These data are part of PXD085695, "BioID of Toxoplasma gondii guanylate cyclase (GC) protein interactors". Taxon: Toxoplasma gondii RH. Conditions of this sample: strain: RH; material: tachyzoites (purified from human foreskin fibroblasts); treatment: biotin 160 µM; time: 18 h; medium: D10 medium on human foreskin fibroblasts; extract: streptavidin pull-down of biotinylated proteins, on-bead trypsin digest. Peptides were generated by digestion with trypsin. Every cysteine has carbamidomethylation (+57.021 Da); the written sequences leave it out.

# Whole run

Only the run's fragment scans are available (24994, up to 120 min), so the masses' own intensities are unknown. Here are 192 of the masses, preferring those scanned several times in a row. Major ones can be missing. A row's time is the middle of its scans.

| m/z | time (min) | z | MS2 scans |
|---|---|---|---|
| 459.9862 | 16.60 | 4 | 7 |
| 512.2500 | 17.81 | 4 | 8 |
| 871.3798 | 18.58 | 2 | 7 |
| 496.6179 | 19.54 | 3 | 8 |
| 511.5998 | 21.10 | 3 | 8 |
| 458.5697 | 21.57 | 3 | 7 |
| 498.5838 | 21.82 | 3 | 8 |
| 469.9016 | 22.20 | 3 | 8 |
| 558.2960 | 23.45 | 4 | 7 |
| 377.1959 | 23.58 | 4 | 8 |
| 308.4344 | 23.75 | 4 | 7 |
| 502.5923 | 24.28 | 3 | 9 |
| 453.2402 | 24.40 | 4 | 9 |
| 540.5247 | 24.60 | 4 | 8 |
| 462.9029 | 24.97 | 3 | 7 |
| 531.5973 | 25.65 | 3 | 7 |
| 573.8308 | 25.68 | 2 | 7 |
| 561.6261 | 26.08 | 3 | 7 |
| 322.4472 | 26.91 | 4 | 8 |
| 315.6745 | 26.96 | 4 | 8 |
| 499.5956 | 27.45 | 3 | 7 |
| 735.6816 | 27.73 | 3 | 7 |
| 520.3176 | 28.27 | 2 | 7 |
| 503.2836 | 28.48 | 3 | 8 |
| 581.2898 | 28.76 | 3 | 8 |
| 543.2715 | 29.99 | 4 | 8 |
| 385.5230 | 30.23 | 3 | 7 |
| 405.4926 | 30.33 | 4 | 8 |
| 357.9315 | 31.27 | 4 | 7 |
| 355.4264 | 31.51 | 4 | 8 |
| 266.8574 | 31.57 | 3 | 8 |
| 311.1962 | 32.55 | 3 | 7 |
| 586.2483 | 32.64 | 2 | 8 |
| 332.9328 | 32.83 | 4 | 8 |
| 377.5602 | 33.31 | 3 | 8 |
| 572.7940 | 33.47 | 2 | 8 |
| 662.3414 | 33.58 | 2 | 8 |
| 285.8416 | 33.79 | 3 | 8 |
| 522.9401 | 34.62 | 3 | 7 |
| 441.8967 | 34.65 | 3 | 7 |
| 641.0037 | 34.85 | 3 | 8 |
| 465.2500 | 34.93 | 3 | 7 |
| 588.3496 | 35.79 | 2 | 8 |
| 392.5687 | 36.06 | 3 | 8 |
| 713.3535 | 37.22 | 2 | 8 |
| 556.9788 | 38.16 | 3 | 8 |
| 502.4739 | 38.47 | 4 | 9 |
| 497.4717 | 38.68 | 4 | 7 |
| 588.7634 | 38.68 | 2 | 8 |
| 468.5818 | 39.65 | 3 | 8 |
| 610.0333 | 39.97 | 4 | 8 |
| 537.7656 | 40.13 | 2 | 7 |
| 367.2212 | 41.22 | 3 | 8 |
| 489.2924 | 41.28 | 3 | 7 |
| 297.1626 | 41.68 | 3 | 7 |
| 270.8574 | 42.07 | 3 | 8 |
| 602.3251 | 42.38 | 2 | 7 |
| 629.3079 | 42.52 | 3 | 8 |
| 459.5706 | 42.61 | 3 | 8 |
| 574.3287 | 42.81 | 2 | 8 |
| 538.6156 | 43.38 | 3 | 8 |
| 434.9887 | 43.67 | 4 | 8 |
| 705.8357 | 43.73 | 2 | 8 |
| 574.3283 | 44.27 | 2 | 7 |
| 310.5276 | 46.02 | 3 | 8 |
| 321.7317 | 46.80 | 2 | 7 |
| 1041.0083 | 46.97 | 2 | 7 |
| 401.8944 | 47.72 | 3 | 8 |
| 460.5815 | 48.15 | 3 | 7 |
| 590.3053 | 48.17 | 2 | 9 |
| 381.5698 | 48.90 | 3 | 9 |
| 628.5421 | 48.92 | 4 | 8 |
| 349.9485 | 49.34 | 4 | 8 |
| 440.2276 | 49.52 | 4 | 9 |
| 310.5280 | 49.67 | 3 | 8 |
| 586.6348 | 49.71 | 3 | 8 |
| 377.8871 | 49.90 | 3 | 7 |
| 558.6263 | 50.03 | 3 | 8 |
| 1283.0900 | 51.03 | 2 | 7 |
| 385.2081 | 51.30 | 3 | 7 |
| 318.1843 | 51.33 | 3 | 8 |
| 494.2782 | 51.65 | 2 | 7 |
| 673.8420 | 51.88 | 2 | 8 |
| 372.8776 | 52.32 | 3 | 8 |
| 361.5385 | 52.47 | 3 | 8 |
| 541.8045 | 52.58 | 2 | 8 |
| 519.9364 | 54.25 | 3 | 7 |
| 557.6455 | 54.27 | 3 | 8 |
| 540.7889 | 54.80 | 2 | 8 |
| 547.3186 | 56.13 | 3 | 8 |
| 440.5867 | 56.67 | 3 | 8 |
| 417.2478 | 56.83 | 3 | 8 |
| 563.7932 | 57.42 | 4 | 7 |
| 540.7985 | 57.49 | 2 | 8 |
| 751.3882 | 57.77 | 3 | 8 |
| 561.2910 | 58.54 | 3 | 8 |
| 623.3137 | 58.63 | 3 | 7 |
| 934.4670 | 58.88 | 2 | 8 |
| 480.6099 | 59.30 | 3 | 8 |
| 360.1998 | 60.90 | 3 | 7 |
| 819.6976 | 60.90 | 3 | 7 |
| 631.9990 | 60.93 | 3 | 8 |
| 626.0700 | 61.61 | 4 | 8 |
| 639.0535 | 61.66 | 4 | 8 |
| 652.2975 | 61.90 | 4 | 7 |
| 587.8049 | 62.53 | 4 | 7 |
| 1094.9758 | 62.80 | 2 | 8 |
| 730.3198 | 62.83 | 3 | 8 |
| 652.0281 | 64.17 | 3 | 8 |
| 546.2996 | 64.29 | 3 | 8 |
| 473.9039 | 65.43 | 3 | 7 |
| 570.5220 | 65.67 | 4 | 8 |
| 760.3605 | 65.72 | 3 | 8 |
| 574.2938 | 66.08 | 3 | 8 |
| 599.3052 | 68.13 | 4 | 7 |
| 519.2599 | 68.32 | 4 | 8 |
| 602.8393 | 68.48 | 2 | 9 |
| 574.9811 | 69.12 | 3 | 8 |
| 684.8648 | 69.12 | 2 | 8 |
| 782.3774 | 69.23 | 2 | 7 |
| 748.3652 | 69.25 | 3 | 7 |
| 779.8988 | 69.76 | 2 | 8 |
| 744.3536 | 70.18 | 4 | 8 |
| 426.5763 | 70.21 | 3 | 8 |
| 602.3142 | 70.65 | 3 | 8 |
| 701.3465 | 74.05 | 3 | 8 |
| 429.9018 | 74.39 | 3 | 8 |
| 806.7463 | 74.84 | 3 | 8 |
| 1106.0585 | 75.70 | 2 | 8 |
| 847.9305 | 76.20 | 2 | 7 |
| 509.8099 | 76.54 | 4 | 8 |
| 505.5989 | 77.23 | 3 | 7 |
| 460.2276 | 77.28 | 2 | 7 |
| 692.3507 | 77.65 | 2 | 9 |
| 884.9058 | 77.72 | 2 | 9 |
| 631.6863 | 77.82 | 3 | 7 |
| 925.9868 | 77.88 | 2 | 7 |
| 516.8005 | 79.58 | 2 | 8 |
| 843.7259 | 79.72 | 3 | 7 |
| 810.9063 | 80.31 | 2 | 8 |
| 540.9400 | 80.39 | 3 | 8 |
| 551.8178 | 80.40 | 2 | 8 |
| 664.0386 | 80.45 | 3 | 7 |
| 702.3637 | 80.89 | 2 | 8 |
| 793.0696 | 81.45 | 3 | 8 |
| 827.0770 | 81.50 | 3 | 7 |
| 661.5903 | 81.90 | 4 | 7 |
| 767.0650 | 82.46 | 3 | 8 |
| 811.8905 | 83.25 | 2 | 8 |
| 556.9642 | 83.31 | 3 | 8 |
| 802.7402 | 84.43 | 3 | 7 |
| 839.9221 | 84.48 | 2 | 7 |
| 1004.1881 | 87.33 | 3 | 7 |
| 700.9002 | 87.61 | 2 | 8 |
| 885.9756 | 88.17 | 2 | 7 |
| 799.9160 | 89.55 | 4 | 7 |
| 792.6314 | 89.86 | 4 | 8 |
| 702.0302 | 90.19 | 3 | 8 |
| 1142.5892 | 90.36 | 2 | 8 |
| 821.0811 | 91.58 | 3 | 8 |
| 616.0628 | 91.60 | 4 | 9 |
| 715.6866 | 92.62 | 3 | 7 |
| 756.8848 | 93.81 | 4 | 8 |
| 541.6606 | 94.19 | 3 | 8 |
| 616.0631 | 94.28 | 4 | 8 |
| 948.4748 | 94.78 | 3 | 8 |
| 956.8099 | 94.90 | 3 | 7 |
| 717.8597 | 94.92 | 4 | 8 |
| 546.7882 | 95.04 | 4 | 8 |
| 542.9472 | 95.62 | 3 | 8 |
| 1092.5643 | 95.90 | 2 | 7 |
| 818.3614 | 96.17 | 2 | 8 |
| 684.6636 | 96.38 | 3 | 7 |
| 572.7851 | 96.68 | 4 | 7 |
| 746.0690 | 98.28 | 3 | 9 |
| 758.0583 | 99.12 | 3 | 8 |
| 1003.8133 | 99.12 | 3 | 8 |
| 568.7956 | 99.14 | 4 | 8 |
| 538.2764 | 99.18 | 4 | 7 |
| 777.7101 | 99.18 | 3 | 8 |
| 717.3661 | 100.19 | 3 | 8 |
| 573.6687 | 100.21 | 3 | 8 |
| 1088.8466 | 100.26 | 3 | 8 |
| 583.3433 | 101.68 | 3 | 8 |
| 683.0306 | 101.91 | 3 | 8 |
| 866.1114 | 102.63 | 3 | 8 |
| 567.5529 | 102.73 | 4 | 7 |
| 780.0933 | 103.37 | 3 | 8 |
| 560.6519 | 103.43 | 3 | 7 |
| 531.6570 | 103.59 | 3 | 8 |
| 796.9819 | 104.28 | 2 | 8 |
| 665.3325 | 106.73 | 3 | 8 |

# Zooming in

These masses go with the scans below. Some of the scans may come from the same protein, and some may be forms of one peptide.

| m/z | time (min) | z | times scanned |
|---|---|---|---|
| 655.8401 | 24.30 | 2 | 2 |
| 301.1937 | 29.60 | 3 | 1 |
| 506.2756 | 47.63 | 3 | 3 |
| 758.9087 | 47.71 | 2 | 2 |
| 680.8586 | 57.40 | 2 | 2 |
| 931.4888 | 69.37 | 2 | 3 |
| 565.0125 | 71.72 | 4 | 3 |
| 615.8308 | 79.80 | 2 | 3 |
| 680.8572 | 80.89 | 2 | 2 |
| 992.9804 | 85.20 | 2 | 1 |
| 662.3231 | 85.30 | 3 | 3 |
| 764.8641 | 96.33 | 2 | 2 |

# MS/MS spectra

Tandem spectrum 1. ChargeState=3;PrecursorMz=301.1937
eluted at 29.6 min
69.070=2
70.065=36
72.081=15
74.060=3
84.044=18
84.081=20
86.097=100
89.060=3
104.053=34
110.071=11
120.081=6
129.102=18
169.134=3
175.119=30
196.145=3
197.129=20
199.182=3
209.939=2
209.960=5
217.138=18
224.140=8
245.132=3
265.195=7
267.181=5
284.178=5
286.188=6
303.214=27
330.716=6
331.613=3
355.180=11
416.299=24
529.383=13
Match: QLMLIKR - 0.99
Source protein: Acetyl-coA carboxylase (BN1205_071180, V4YZX5)
Peak labels:
Imm-Q-NH3 84.044
Imm-K-NH3 84.081
Imm-L/I 86.097
Imm-M 104.053
y(1) 175.119
internal LM-CO 217.138
b(2)-H2O 224.140
internal LM 245.132
y(4)^2 265.195
y(2)-NH3 286.188
y(2) 303.214
y(5)^2 330.716
b(3)-H2O 355.180
y(3) 416.299
y(4) 529.383

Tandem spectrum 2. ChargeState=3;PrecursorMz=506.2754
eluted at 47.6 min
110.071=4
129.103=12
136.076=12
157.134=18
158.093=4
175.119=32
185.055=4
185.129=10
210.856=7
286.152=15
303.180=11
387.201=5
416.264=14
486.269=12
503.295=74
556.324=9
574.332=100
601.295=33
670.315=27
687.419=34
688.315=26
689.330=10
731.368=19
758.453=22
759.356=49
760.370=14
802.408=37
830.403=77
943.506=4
Match: RTEVDSAALASLQR - 0.99
Source protein: Acetyl-coA carboxylase (BN1205_071180, V4YZX5)
Peak labels:
internal AL-CO 157.134
y(1)-NH3 158.093
y(1) 175.119
internal AL 185.129
y(2)-NH3 286.152
y(2) 303.180
b(3) 387.201
y(3) 416.264
b(4) 486.269
y(4) 503.295
y(5)-H2O 556.324
y(5) 574.332
b(5) 601.295
b(6)-H2O 670.315
y(6) 687.419
a(7) 731.368
y(7) 758.453
b(7) 759.356
a(8) 802.408
b(8) 830.403

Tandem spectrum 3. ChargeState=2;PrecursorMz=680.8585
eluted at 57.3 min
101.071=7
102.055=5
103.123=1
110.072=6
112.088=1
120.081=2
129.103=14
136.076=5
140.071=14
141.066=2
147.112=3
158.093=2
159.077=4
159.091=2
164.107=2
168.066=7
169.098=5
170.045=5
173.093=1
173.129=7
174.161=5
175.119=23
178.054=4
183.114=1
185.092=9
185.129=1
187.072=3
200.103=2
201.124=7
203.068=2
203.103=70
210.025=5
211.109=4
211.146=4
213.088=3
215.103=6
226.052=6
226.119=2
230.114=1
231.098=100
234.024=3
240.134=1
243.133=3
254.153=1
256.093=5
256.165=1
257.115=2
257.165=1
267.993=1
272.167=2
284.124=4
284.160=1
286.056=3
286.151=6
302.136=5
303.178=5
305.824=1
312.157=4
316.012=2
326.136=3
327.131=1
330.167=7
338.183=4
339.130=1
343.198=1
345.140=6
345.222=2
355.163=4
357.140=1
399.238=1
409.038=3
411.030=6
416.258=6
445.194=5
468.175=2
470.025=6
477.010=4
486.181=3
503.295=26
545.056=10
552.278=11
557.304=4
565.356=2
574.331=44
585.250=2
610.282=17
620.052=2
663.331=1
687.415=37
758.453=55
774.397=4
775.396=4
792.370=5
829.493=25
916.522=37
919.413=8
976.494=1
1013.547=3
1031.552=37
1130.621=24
Against scan 2, the neutral mass is about 156.10 Da lighter. Shared peaks include that scan's y(1), y(2), y(3), y(4), y(5), y(6) and y(7). Moved by the same mass: that scan's b(3) to 231.098 (b(2) here), b(4) to 330.167 (b(3) here), b(5) to 445.194 (b(4) here).
Match: TEVDSAALASLQR - 0.99
Source protein: Acetyl-coA carboxylase (BN1205_071180, V4YZX5)
Peak labels:
Imm-Q 101.071
Imm-E 102.055
Imm-R-NH3 112.088
internal SA-H2O 141.066
y(1)-NH3 158.093
internal SA 159.077
internal SL-CO 173.129
y(1) 175.119
internal SL-H2O 183.114
internal AL 185.129
internal SL 201.124
internal DS 203.068
a(2) 203.103
b(2)-H2O 213.088
internal VD 215.103
internal SAA 230.114
b(2) 231.098
internal AAL 256.165
internal VDS-H2O 284.124
y(2)-NH3 286.151
internal VDS 302.136
y(2) 303.178
b(3)-H2O 312.157
b(3) 330.167
internal SAAL 343.198
internal DSAA 345.140
y(3)-NH3 399.238
y(3) 416.258
b(4) 445.194
y(4) 503.295
y(5)-NH3 557.304
y(5) 574.331
b(6)-H2O 585.250
y(6) 687.415
y(7) 758.453
y(8) 829.493
y(9) 916.522
y(10)-H2O 1013.547
y(10) 1031.552
y(11) 1130.621

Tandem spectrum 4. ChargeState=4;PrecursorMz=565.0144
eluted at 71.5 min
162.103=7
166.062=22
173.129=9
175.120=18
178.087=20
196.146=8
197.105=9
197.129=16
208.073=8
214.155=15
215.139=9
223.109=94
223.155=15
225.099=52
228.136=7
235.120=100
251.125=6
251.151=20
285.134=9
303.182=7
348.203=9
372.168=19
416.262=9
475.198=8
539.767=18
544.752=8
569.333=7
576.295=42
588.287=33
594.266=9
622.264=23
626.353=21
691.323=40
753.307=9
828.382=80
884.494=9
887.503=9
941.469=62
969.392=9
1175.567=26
Match: SYSHFMESLPHLHDCLQR - 0.99
Source protein: Acetyl-coA carboxylase (BN1205_071180, V4YZX5)
Peak labels:
y(1) 175.120
internal SH-CO 197.105
a(2) 223.109
internal HL-CO 223.155
internal SH 225.099
internal PH 235.120
internal HL 251.151
internal HF 285.134
y(2) 303.182
internal LPH 348.203
internal SHF 372.168
y(3) 416.262
b(4) 475.198
y(8)^2 539.767
y(4) 576.295
y(9)^2 588.287
a(5) 594.266
b(5) 622.264
y(5) 691.323
b(6) 753.307
y(6) 828.382
y(7) 941.469
b(8) 969.392
y(9) 1175.567

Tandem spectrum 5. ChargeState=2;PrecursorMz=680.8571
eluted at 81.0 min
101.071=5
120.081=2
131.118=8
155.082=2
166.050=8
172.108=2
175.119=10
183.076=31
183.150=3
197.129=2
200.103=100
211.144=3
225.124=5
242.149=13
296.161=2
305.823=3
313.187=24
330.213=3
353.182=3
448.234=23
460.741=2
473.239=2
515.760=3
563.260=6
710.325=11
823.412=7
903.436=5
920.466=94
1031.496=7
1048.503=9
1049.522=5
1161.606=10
Match: AQLQPLFDCLR - 0.99
Source protein: Acetyl-coA carboxylase (BN1205_071180, V4YZX5)
Peak labels:
Imm-Q 101.071
Imm-F 120.081
a(2) 172.108
y(1) 175.119
b(2)-NH3 183.076
internal PL-CO 183.150
b(2) 200.103
internal PL 211.144
internal QL 242.149
b(3)-NH3 296.161
b(3) 313.187
y(3) 448.234
y(7)^2 460.741
internal PLFD 473.239
y(8)-H2O^2 515.760
y(4) 563.260
y(5) 710.325
y(6) 823.412
y(7)-NH3 903.436
y(7) 920.466
y(8)-NH3 1031.496
y(9) 1161.606

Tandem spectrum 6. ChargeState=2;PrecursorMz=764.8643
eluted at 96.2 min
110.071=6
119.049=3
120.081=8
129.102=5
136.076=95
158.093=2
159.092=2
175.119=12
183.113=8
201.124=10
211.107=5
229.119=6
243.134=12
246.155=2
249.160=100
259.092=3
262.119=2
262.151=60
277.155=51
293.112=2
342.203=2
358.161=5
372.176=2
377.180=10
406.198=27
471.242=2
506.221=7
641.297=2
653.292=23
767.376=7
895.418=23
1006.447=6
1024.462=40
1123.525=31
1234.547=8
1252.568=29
Match: YLEVEELFEDSR - 0.99
Source protein: Acetyl-coA carboxylase (BN1205_071180, V4YZX5)
Peak labels:
Imm-F 120.081
Imm-Y 136.076
y(1)-NH3 158.093
y(1) 175.119
internal EV-CO 201.124
internal EV-H2O 211.107
internal EV 229.119
internal LE 243.134
a(2) 249.160
internal EE 259.092
y(2) 262.151
b(2) 277.155
internal LEV 342.203
internal EVE 358.161
internal EEL 372.176
y(3) 377.180
b(3) 406.198
internal LEVE 471.242
y(4) 506.221
y(5) 653.292
y(7) 895.418
y(8)-H2O 1006.447
y(8) 1024.462
y(9) 1123.525
y(10) 1252.568

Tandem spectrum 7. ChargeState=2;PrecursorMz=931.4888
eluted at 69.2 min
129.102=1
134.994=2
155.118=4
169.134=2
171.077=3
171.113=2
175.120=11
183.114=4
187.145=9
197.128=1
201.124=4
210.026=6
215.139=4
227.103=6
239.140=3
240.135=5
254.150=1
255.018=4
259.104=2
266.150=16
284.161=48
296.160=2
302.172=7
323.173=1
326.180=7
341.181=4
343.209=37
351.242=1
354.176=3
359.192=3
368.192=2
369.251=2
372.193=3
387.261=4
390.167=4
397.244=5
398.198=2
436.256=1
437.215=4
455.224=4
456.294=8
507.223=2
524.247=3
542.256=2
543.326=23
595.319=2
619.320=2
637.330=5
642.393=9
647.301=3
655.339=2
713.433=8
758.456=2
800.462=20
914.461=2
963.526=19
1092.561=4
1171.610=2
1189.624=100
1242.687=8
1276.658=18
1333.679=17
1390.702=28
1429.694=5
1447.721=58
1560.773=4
Match: LSTLGGGSPEYSAVSLPAR - 0.99
Source protein: Acetyl-coA carboxylase (BN1205_071180, V4YZX5)
Peak labels:
internal LG 171.113
y(1) 175.120
b(2)-H2O 183.114
internal TL-CO 187.145
internal TL-H2O 197.128
b(2) 201.124
internal TL 215.139
internal PE 227.103
internal GGGS 259.104
b(3)-H2O 284.161
b(3) 302.172
y(3)-NH3 326.180
y(3) 343.209
internal STLG 359.192
internal PEY 390.167
b(4)-H2O 397.244
y(4) 456.294
y(5) 543.326
y(11)^2 595.319
y(6) 642.393
internal PEYSAV 647.301
b(8)-H2O 655.339
y(7) 713.433
y(8) 800.462
y(9) 963.526
y(10) 1092.561
y(11)-H2O 1171.610
y(11) 1189.624
y(12) 1276.658
y(13) 1333.679
y(14) 1390.702
y(15) 1447.721

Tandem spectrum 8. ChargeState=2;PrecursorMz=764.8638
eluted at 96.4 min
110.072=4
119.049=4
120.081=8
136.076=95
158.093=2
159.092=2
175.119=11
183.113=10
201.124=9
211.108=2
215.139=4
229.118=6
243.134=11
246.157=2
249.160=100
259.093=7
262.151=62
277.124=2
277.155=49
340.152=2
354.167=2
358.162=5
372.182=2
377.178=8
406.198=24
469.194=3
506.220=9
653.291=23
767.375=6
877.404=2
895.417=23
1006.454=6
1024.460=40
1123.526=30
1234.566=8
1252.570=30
Same precursor as scan 6 and at about the same time. Recurring here: scan 6's y(2), y(3), y(4), y(5), y(7), y(8), y(9) and y(10).
Match: YLEVEELFEDSR - 0.99
Source protein: Acetyl-coA carboxylase (BN1205_071180, V4YZX5)
Peak labels:
Imm-F 120.081
Imm-Y 136.076
y(1)-NH3 158.093
y(1) 175.119
internal EV-CO 201.124
internal EV-H2O 211.108
internal LE-CO 215.139
internal EV 229.118
internal LE 243.134
a(2) 249.160
internal EE 259.093
y(2) 262.151
b(2) 277.155
internal EVE-H2O 340.152
internal EVE 358.162
y(3) 377.178
b(3) 406.198
y(4) 506.220
y(5) 653.291
y(7)-H2O 877.404
y(7) 895.417
y(8)-H2O 1006.454
y(8) 1024.460
y(9) 1123.526
y(10)-H2O 1234.566
y(10) 1252.570

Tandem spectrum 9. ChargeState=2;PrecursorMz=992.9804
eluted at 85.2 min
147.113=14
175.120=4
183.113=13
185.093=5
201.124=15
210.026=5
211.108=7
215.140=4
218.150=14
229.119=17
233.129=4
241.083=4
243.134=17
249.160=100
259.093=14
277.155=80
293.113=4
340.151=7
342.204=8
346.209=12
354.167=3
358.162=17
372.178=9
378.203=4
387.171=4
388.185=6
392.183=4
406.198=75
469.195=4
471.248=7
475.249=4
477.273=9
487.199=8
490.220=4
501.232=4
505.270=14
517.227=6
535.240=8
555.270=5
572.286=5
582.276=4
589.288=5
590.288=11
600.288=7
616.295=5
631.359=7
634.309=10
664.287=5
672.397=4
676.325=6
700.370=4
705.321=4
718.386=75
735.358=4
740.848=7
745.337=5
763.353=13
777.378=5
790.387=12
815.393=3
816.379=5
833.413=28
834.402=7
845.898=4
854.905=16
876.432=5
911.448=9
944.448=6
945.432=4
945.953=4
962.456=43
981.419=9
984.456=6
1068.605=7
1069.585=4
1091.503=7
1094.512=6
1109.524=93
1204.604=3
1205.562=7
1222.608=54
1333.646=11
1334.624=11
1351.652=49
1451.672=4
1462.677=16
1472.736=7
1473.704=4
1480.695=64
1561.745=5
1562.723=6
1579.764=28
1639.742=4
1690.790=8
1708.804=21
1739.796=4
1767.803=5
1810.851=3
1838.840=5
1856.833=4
Compared with scan 6, the neutral mass is about 456.23 Da heavier. The peaks in common include scan 6's b(2) and b(3). Moved by the same mass: that scan's y(1) to 631.359 (y(6) here), y(2) to 718.386 (y(7) here), y(3) to 833.413 (y(8) here), y(4) to 962.456 (y(9) here), y(5) to 1109.524 (y(10) here).
Match: YLEVEELFEDSREGAAK - 0.99
Source protein: Acetyl-coA carboxylase (BN1205_071180, V4YZX5)
Peak labels:
y(1) 147.113
y(2)-NH3 201.124
internal EV-H2O 211.108
internal LE-CO 215.140
y(2) 218.150
internal EV 229.119
internal EE-H2O 241.083
internal LE 243.134
a(2) 249.160
internal EE 259.093
b(2) 277.155
internal EVE-H2O 340.151
internal LEV 342.204
y(4) 346.209
internal EEL-H2O 354.167
internal EVE 358.162
internal EEL 372.178
a(3) 378.203
b(3)-H2O 388.185
b(3) 406.198
internal LEVE 471.248
y(5) 475.249
a(4) 477.273
b(4) 505.270
y(10)^2 555.270
b(5)-H2O 616.295
y(6) 631.359
b(5) 634.309
y(12)^2 676.325
y(7)-H2O 700.370
y(7) 718.386
a(6) 735.358
y(13)^2 740.848
b(6)-H2O 745.337
b(6) 763.353
y(14)^2 790.387
y(8)-NH3 816.379
y(8) 833.413
y(15)-H2O^2 845.898
y(15)^2 854.905
b(7) 876.432
y(16)^2 911.448
y(9)-H2O 944.448
y(9)-NH3 945.432
y(9) 962.456
y(10) 1109.524
y(11)-H2O 1204.604
y(11) 1222.608
y(12)-H2O 1333.646
y(12)-NH3 1334.624
y(12) 1351.652
y(13)-H2O 1462.677
y(13) 1480.695
y(14)-H2O 1561.745
y(14)-NH3 1562.723
y(14) 1579.764
b(13) 1639.742
y(15)-H2O 1690.790
y(15) 1708.804
b(15) 1767.803
a(16) 1810.851
b(16) 1838.840

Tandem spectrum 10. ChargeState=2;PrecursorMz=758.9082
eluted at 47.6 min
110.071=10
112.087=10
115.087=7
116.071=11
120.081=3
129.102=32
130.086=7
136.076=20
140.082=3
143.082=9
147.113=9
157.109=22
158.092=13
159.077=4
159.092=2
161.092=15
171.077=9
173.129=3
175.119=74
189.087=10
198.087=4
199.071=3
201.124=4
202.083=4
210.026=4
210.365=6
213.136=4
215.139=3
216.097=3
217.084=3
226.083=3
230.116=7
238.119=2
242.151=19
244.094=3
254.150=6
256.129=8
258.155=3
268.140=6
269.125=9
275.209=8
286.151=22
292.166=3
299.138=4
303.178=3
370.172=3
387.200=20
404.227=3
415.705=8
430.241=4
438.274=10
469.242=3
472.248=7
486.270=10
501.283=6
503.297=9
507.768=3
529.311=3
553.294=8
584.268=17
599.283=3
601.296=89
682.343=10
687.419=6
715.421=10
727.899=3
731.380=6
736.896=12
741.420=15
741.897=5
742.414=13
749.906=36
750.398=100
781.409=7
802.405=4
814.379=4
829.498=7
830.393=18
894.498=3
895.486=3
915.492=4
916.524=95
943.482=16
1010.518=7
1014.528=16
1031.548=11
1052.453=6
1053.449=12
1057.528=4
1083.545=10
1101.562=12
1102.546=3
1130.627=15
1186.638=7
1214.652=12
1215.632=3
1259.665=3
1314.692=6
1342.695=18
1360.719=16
Same neutral mass as scan 2, in a different charge state and at about the same time. The peaks in common include scan 2's b(3), b(4), b(5), b(8), y(1), y(2), y(4) and y(6).
Match: RTEVDSAALASLQR - 0.99
Source protein: Acetyl-coA carboxylase (BN1205_071180, V4YZX5)
Peak labels:
Imm-R-NH3 112.087
internal AA-CO 115.087
internal AA 143.082
y(1)-H2O 157.109
y(1)-NH3 158.092
internal SA 159.077
internal SL-CO 173.129
y(1) 175.119
internal SL 201.124
internal SAA 230.116
internal LQ 242.151
b(2) 258.155
y(2)-NH3 286.151
y(2) 303.178
b(3)-NH3 370.172
b(3) 387.200
b(8)^2 415.705
b(4)-NH3 469.242
b(9)^2 472.248
b(4) 486.270
y(4) 503.297
b(10)^2 507.768
b(5)-NH3 584.268
b(5) 601.296
y(6) 687.419
y(7)-NH3 741.420
p-H2O^2 749.906
p-NH3^2 750.398
a(8) 802.405
y(8) 829.498
b(8) 830.393
a(9) 915.492
y(9) 916.524
b(9) 943.482
b(10) 1014.528
y(10) 1031.548
b(11)-H2O 1083.545
b(11) 1101.562
y(11) 1130.627
b(12) 1214.652
y(12) 1259.665
b(13) 1342.695
y(13) 1360.719

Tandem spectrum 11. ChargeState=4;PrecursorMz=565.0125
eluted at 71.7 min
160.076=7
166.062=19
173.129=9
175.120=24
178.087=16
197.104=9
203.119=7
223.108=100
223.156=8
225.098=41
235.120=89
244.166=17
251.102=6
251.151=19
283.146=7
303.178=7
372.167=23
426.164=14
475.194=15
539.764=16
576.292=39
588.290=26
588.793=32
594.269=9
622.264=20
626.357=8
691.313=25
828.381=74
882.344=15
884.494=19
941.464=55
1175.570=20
The same precursor as scan 4 and at about the same time. Recurring here: scan 4's y(2), y(4), y(5), y(6), y(7), y(8)^2, y(9) and y(9)^2.
Match: SYSHFMESLPHLHDCLQR - 0.99
Source protein: Acetyl-coA carboxylase (BN1205_071180, V4YZX5)
Peak labels:
y(1) 175.120
internal SH-CO 197.104
a(2) 223.108
internal HL-CO 223.156
internal SH 225.098
internal PH 235.120
b(2) 251.102
internal HL 251.151
y(2) 303.178
internal SHF 372.167
b(4) 475.194
y(8)^2 539.764
y(4) 576.292
y(9)^2 588.290
y(9)^2 M+1 588.793
a(5) 594.269
b(5) 622.264
y(5) 691.313
y(6) 828.381
b(7) 882.344
y(7) 941.464
y(9) 1175.570

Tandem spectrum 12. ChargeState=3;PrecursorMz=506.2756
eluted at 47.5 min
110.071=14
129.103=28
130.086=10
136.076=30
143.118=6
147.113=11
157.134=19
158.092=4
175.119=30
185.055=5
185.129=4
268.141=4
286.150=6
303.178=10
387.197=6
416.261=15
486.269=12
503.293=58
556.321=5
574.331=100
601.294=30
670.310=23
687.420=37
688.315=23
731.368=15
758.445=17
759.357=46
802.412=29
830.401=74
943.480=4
Same precursor as scan 2 and at about the same time. Shared peaks include that scan's b(8), y(1), y(2), y(3), y(4), y(5), y(6) and y(7).
Match: RTEVDSAALASLQR - 0.99
Source protein: Acetyl-coA carboxylase (BN1205_071180, V4YZX5)
Peak labels:
internal AL-CO 157.134
y(1)-NH3 158.092
y(1) 175.119
internal AL 185.129
y(2)-NH3 286.150
y(2) 303.178
b(3) 387.197
y(3) 416.261
b(4) 486.269
y(4) 503.293
y(5)-H2O 556.321
y(5) 574.331
b(5) 601.294
b(6)-H2O 670.310
y(6) 687.420
b(6) 688.315
a(7) 731.368
y(7) 758.445
b(7) 759.357
b(8) 830.401
b(9) 943.480

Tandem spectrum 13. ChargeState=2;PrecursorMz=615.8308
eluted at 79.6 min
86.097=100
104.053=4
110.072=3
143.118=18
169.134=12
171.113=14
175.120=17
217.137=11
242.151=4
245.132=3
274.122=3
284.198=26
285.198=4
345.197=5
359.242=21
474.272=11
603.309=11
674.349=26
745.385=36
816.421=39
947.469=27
Match: GLIMAAAEDIAR - 0.99
Source protein: Acetyl-coA carboxylase (BN1205_071180, V4YZX5)
Peak labels:
Imm-L/I 86.097
Imm-M 104.053
a(2) 143.118
b(2) 171.113
y(1) 175.120
internal IM-CO 217.137
internal IM 245.132
internal MAA 274.122
b(3) 284.198
y(3) 359.242
y(4) 474.272
y(5) 603.309
y(6) 674.349
y(7) 745.385
y(8) 816.421
y(9) 947.469

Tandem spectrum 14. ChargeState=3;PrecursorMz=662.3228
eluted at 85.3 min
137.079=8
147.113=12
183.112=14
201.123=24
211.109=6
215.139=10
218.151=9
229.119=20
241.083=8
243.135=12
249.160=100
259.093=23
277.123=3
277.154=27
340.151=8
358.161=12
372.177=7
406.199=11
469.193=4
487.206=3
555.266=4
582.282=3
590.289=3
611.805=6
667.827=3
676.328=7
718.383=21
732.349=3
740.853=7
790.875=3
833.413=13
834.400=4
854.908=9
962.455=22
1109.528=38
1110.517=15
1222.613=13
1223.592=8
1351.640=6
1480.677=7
The same neutral mass as scan 9, in a different charge state and at about the same time. Shared peaks include that scan's y(10), y(10)^2, y(11), y(12), y(12)^2, y(13), y(13)^2 and y(15)^2.
Match: YLEVEELFEDSREGAAK - 0.99
Source protein: Acetyl-coA carboxylase (BN1205_071180, V4YZX5)
Peak labels:
y(1) 147.113
y(2)-NH3 201.123
internal EV-H2O 211.109
internal LE-CO 215.139
y(2) 218.151
internal EV 229.119
internal EE-H2O 241.083
internal LE 243.135
a(2) 249.160
internal EE 259.093
b(2) 277.154
internal EVE-H2O 340.151
internal EVE 358.161
internal EEL 372.177
b(3) 406.199
internal EVEE 487.206
y(10)^2 555.266
y(11)^2 611.805
y(12)-NH3^2 667.827
y(12)^2 676.328
y(7) 718.383
y(13)-NH3^2 732.349
y(13)^2 740.853
y(8) 833.413
y(15)^2 854.908
y(9) 962.455
y(10) 1109.528
y(11) 1222.613
y(12) 1351.640
y(13) 1480.677

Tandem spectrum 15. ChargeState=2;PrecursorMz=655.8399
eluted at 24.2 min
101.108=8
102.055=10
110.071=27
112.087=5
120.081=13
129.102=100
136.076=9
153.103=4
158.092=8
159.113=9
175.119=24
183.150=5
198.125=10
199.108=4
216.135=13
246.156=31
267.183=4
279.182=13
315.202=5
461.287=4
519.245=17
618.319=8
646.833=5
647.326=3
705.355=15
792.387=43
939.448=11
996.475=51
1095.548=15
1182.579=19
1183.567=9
Match: KSVGFSSVGSEAR - 0.99
Source protein: Acetyl-coA carboxylase (BN1205_071180, V4YZX5)
Peak labels:
a(1) 101.108
Imm-E 102.055
Imm-R-NH3 112.087
Imm-F 120.081
y(1)-NH3 158.092
y(1) 175.119
b(2)-H2O 198.125
b(2)-NH3 199.108
b(2) 216.135
y(2) 246.156
b(3) 315.202
y(5) 519.245
y(6) 618.319
p-H2O^2 646.833
p-NH3^2 647.326
y(7) 705.355
y(8) 792.387
y(9) 939.448
y(10) 996.475
y(11) 1095.548
y(12) 1182.579

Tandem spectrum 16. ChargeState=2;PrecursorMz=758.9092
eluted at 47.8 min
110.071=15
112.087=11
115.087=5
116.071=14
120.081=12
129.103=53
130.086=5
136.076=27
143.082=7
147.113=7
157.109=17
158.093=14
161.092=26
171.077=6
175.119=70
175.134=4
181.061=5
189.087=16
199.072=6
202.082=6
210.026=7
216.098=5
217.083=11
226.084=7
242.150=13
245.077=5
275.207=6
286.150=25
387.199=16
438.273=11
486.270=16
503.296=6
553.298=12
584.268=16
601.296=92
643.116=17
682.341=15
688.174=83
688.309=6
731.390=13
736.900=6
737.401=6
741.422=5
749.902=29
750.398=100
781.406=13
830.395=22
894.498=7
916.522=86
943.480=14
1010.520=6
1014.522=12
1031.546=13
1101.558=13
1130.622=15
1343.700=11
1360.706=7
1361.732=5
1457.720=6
The same neutral mass as scan 2, at another charge and at about the same time. Recurring here: that scan's b(3), b(4), b(5), b(8), y(1) and y(4).
Match: RTEVDSAALASLQR - 0.99
Source protein: Acetyl-coA carboxylase (BN1205_071180, V4YZX5)
Peak labels:
Imm-R-NH3 112.087
internal AA-CO 115.087
internal AA 143.082
y(1)-H2O 157.109
y(1)-NH3 158.093
y(1) 175.119
internal LQ 242.150
y(2)-NH3 286.150
b(3) 387.199
b(4) 486.270
y(4) 503.296
b(5)-NH3 584.268
b(5) 601.296
y(7)-NH3 741.422
p-H2O^2 749.902
p-NH3^2 750.398
b(8) 830.395
y(9) 916.522
b(9) 943.480
b(10) 1014.522
y(10) 1031.546
b(11) 1101.558
y(11) 1130.622
y(13)-NH3 1343.700
y(13) 1360.706

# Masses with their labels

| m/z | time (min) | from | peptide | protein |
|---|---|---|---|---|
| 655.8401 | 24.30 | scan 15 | KSVGFSSVGSEAR | Acetyl-coA carboxylase (V4YZX5) |
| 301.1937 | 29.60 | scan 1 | QLMLIKR | Acetyl-coA carboxylase (V4YZX5) |
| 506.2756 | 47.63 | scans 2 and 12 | RTEVDSAALASLQR | Acetyl-coA carboxylase (V4YZX5) |
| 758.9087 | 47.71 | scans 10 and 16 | RTEVDSAALASLQR | Acetyl-coA carboxylase (V4YZX5) |
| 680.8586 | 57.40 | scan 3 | TEVDSAALASLQR | Acetyl-coA carboxylase (V4YZX5) |
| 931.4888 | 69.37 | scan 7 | LSTLGGGSPEYSAVSLPAR | Acetyl-coA carboxylase (V4YZX5) |
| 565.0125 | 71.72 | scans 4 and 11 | SYSHFMESLPHLHDCLQR | Acetyl-coA carboxylase (V4YZX5) |
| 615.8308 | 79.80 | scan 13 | GLIMAAAEDIAR | Acetyl-coA carboxylase (V4YZX5) |
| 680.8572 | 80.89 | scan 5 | AQLQPLFDCLR | Acetyl-coA carboxylase (V4YZX5) |
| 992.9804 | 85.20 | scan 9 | YLEVEELFEDSREGAAK | Acetyl-coA carboxylase (V4YZX5) |
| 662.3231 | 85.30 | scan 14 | YLEVEELFEDSREGAAK | Acetyl-coA carboxylase (V4YZX5) |
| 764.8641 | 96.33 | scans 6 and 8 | YLEVEELFEDSR | Acetyl-coA carboxylase (V4YZX5) |

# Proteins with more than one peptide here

- Scans 1, 2, 3, 4, 5, 6, 7, 8, 9, 10, 11, 12, 13, 14, 15 and 16: 10 peptides of Acetyl-coA carboxylase (BN1205_071180, V4YZX5). These scans cover residues 1214-1224, 1229-1240, 1245-1261, 1267-1280, 1317-1360 and 1746-1758 of its 3400 residues.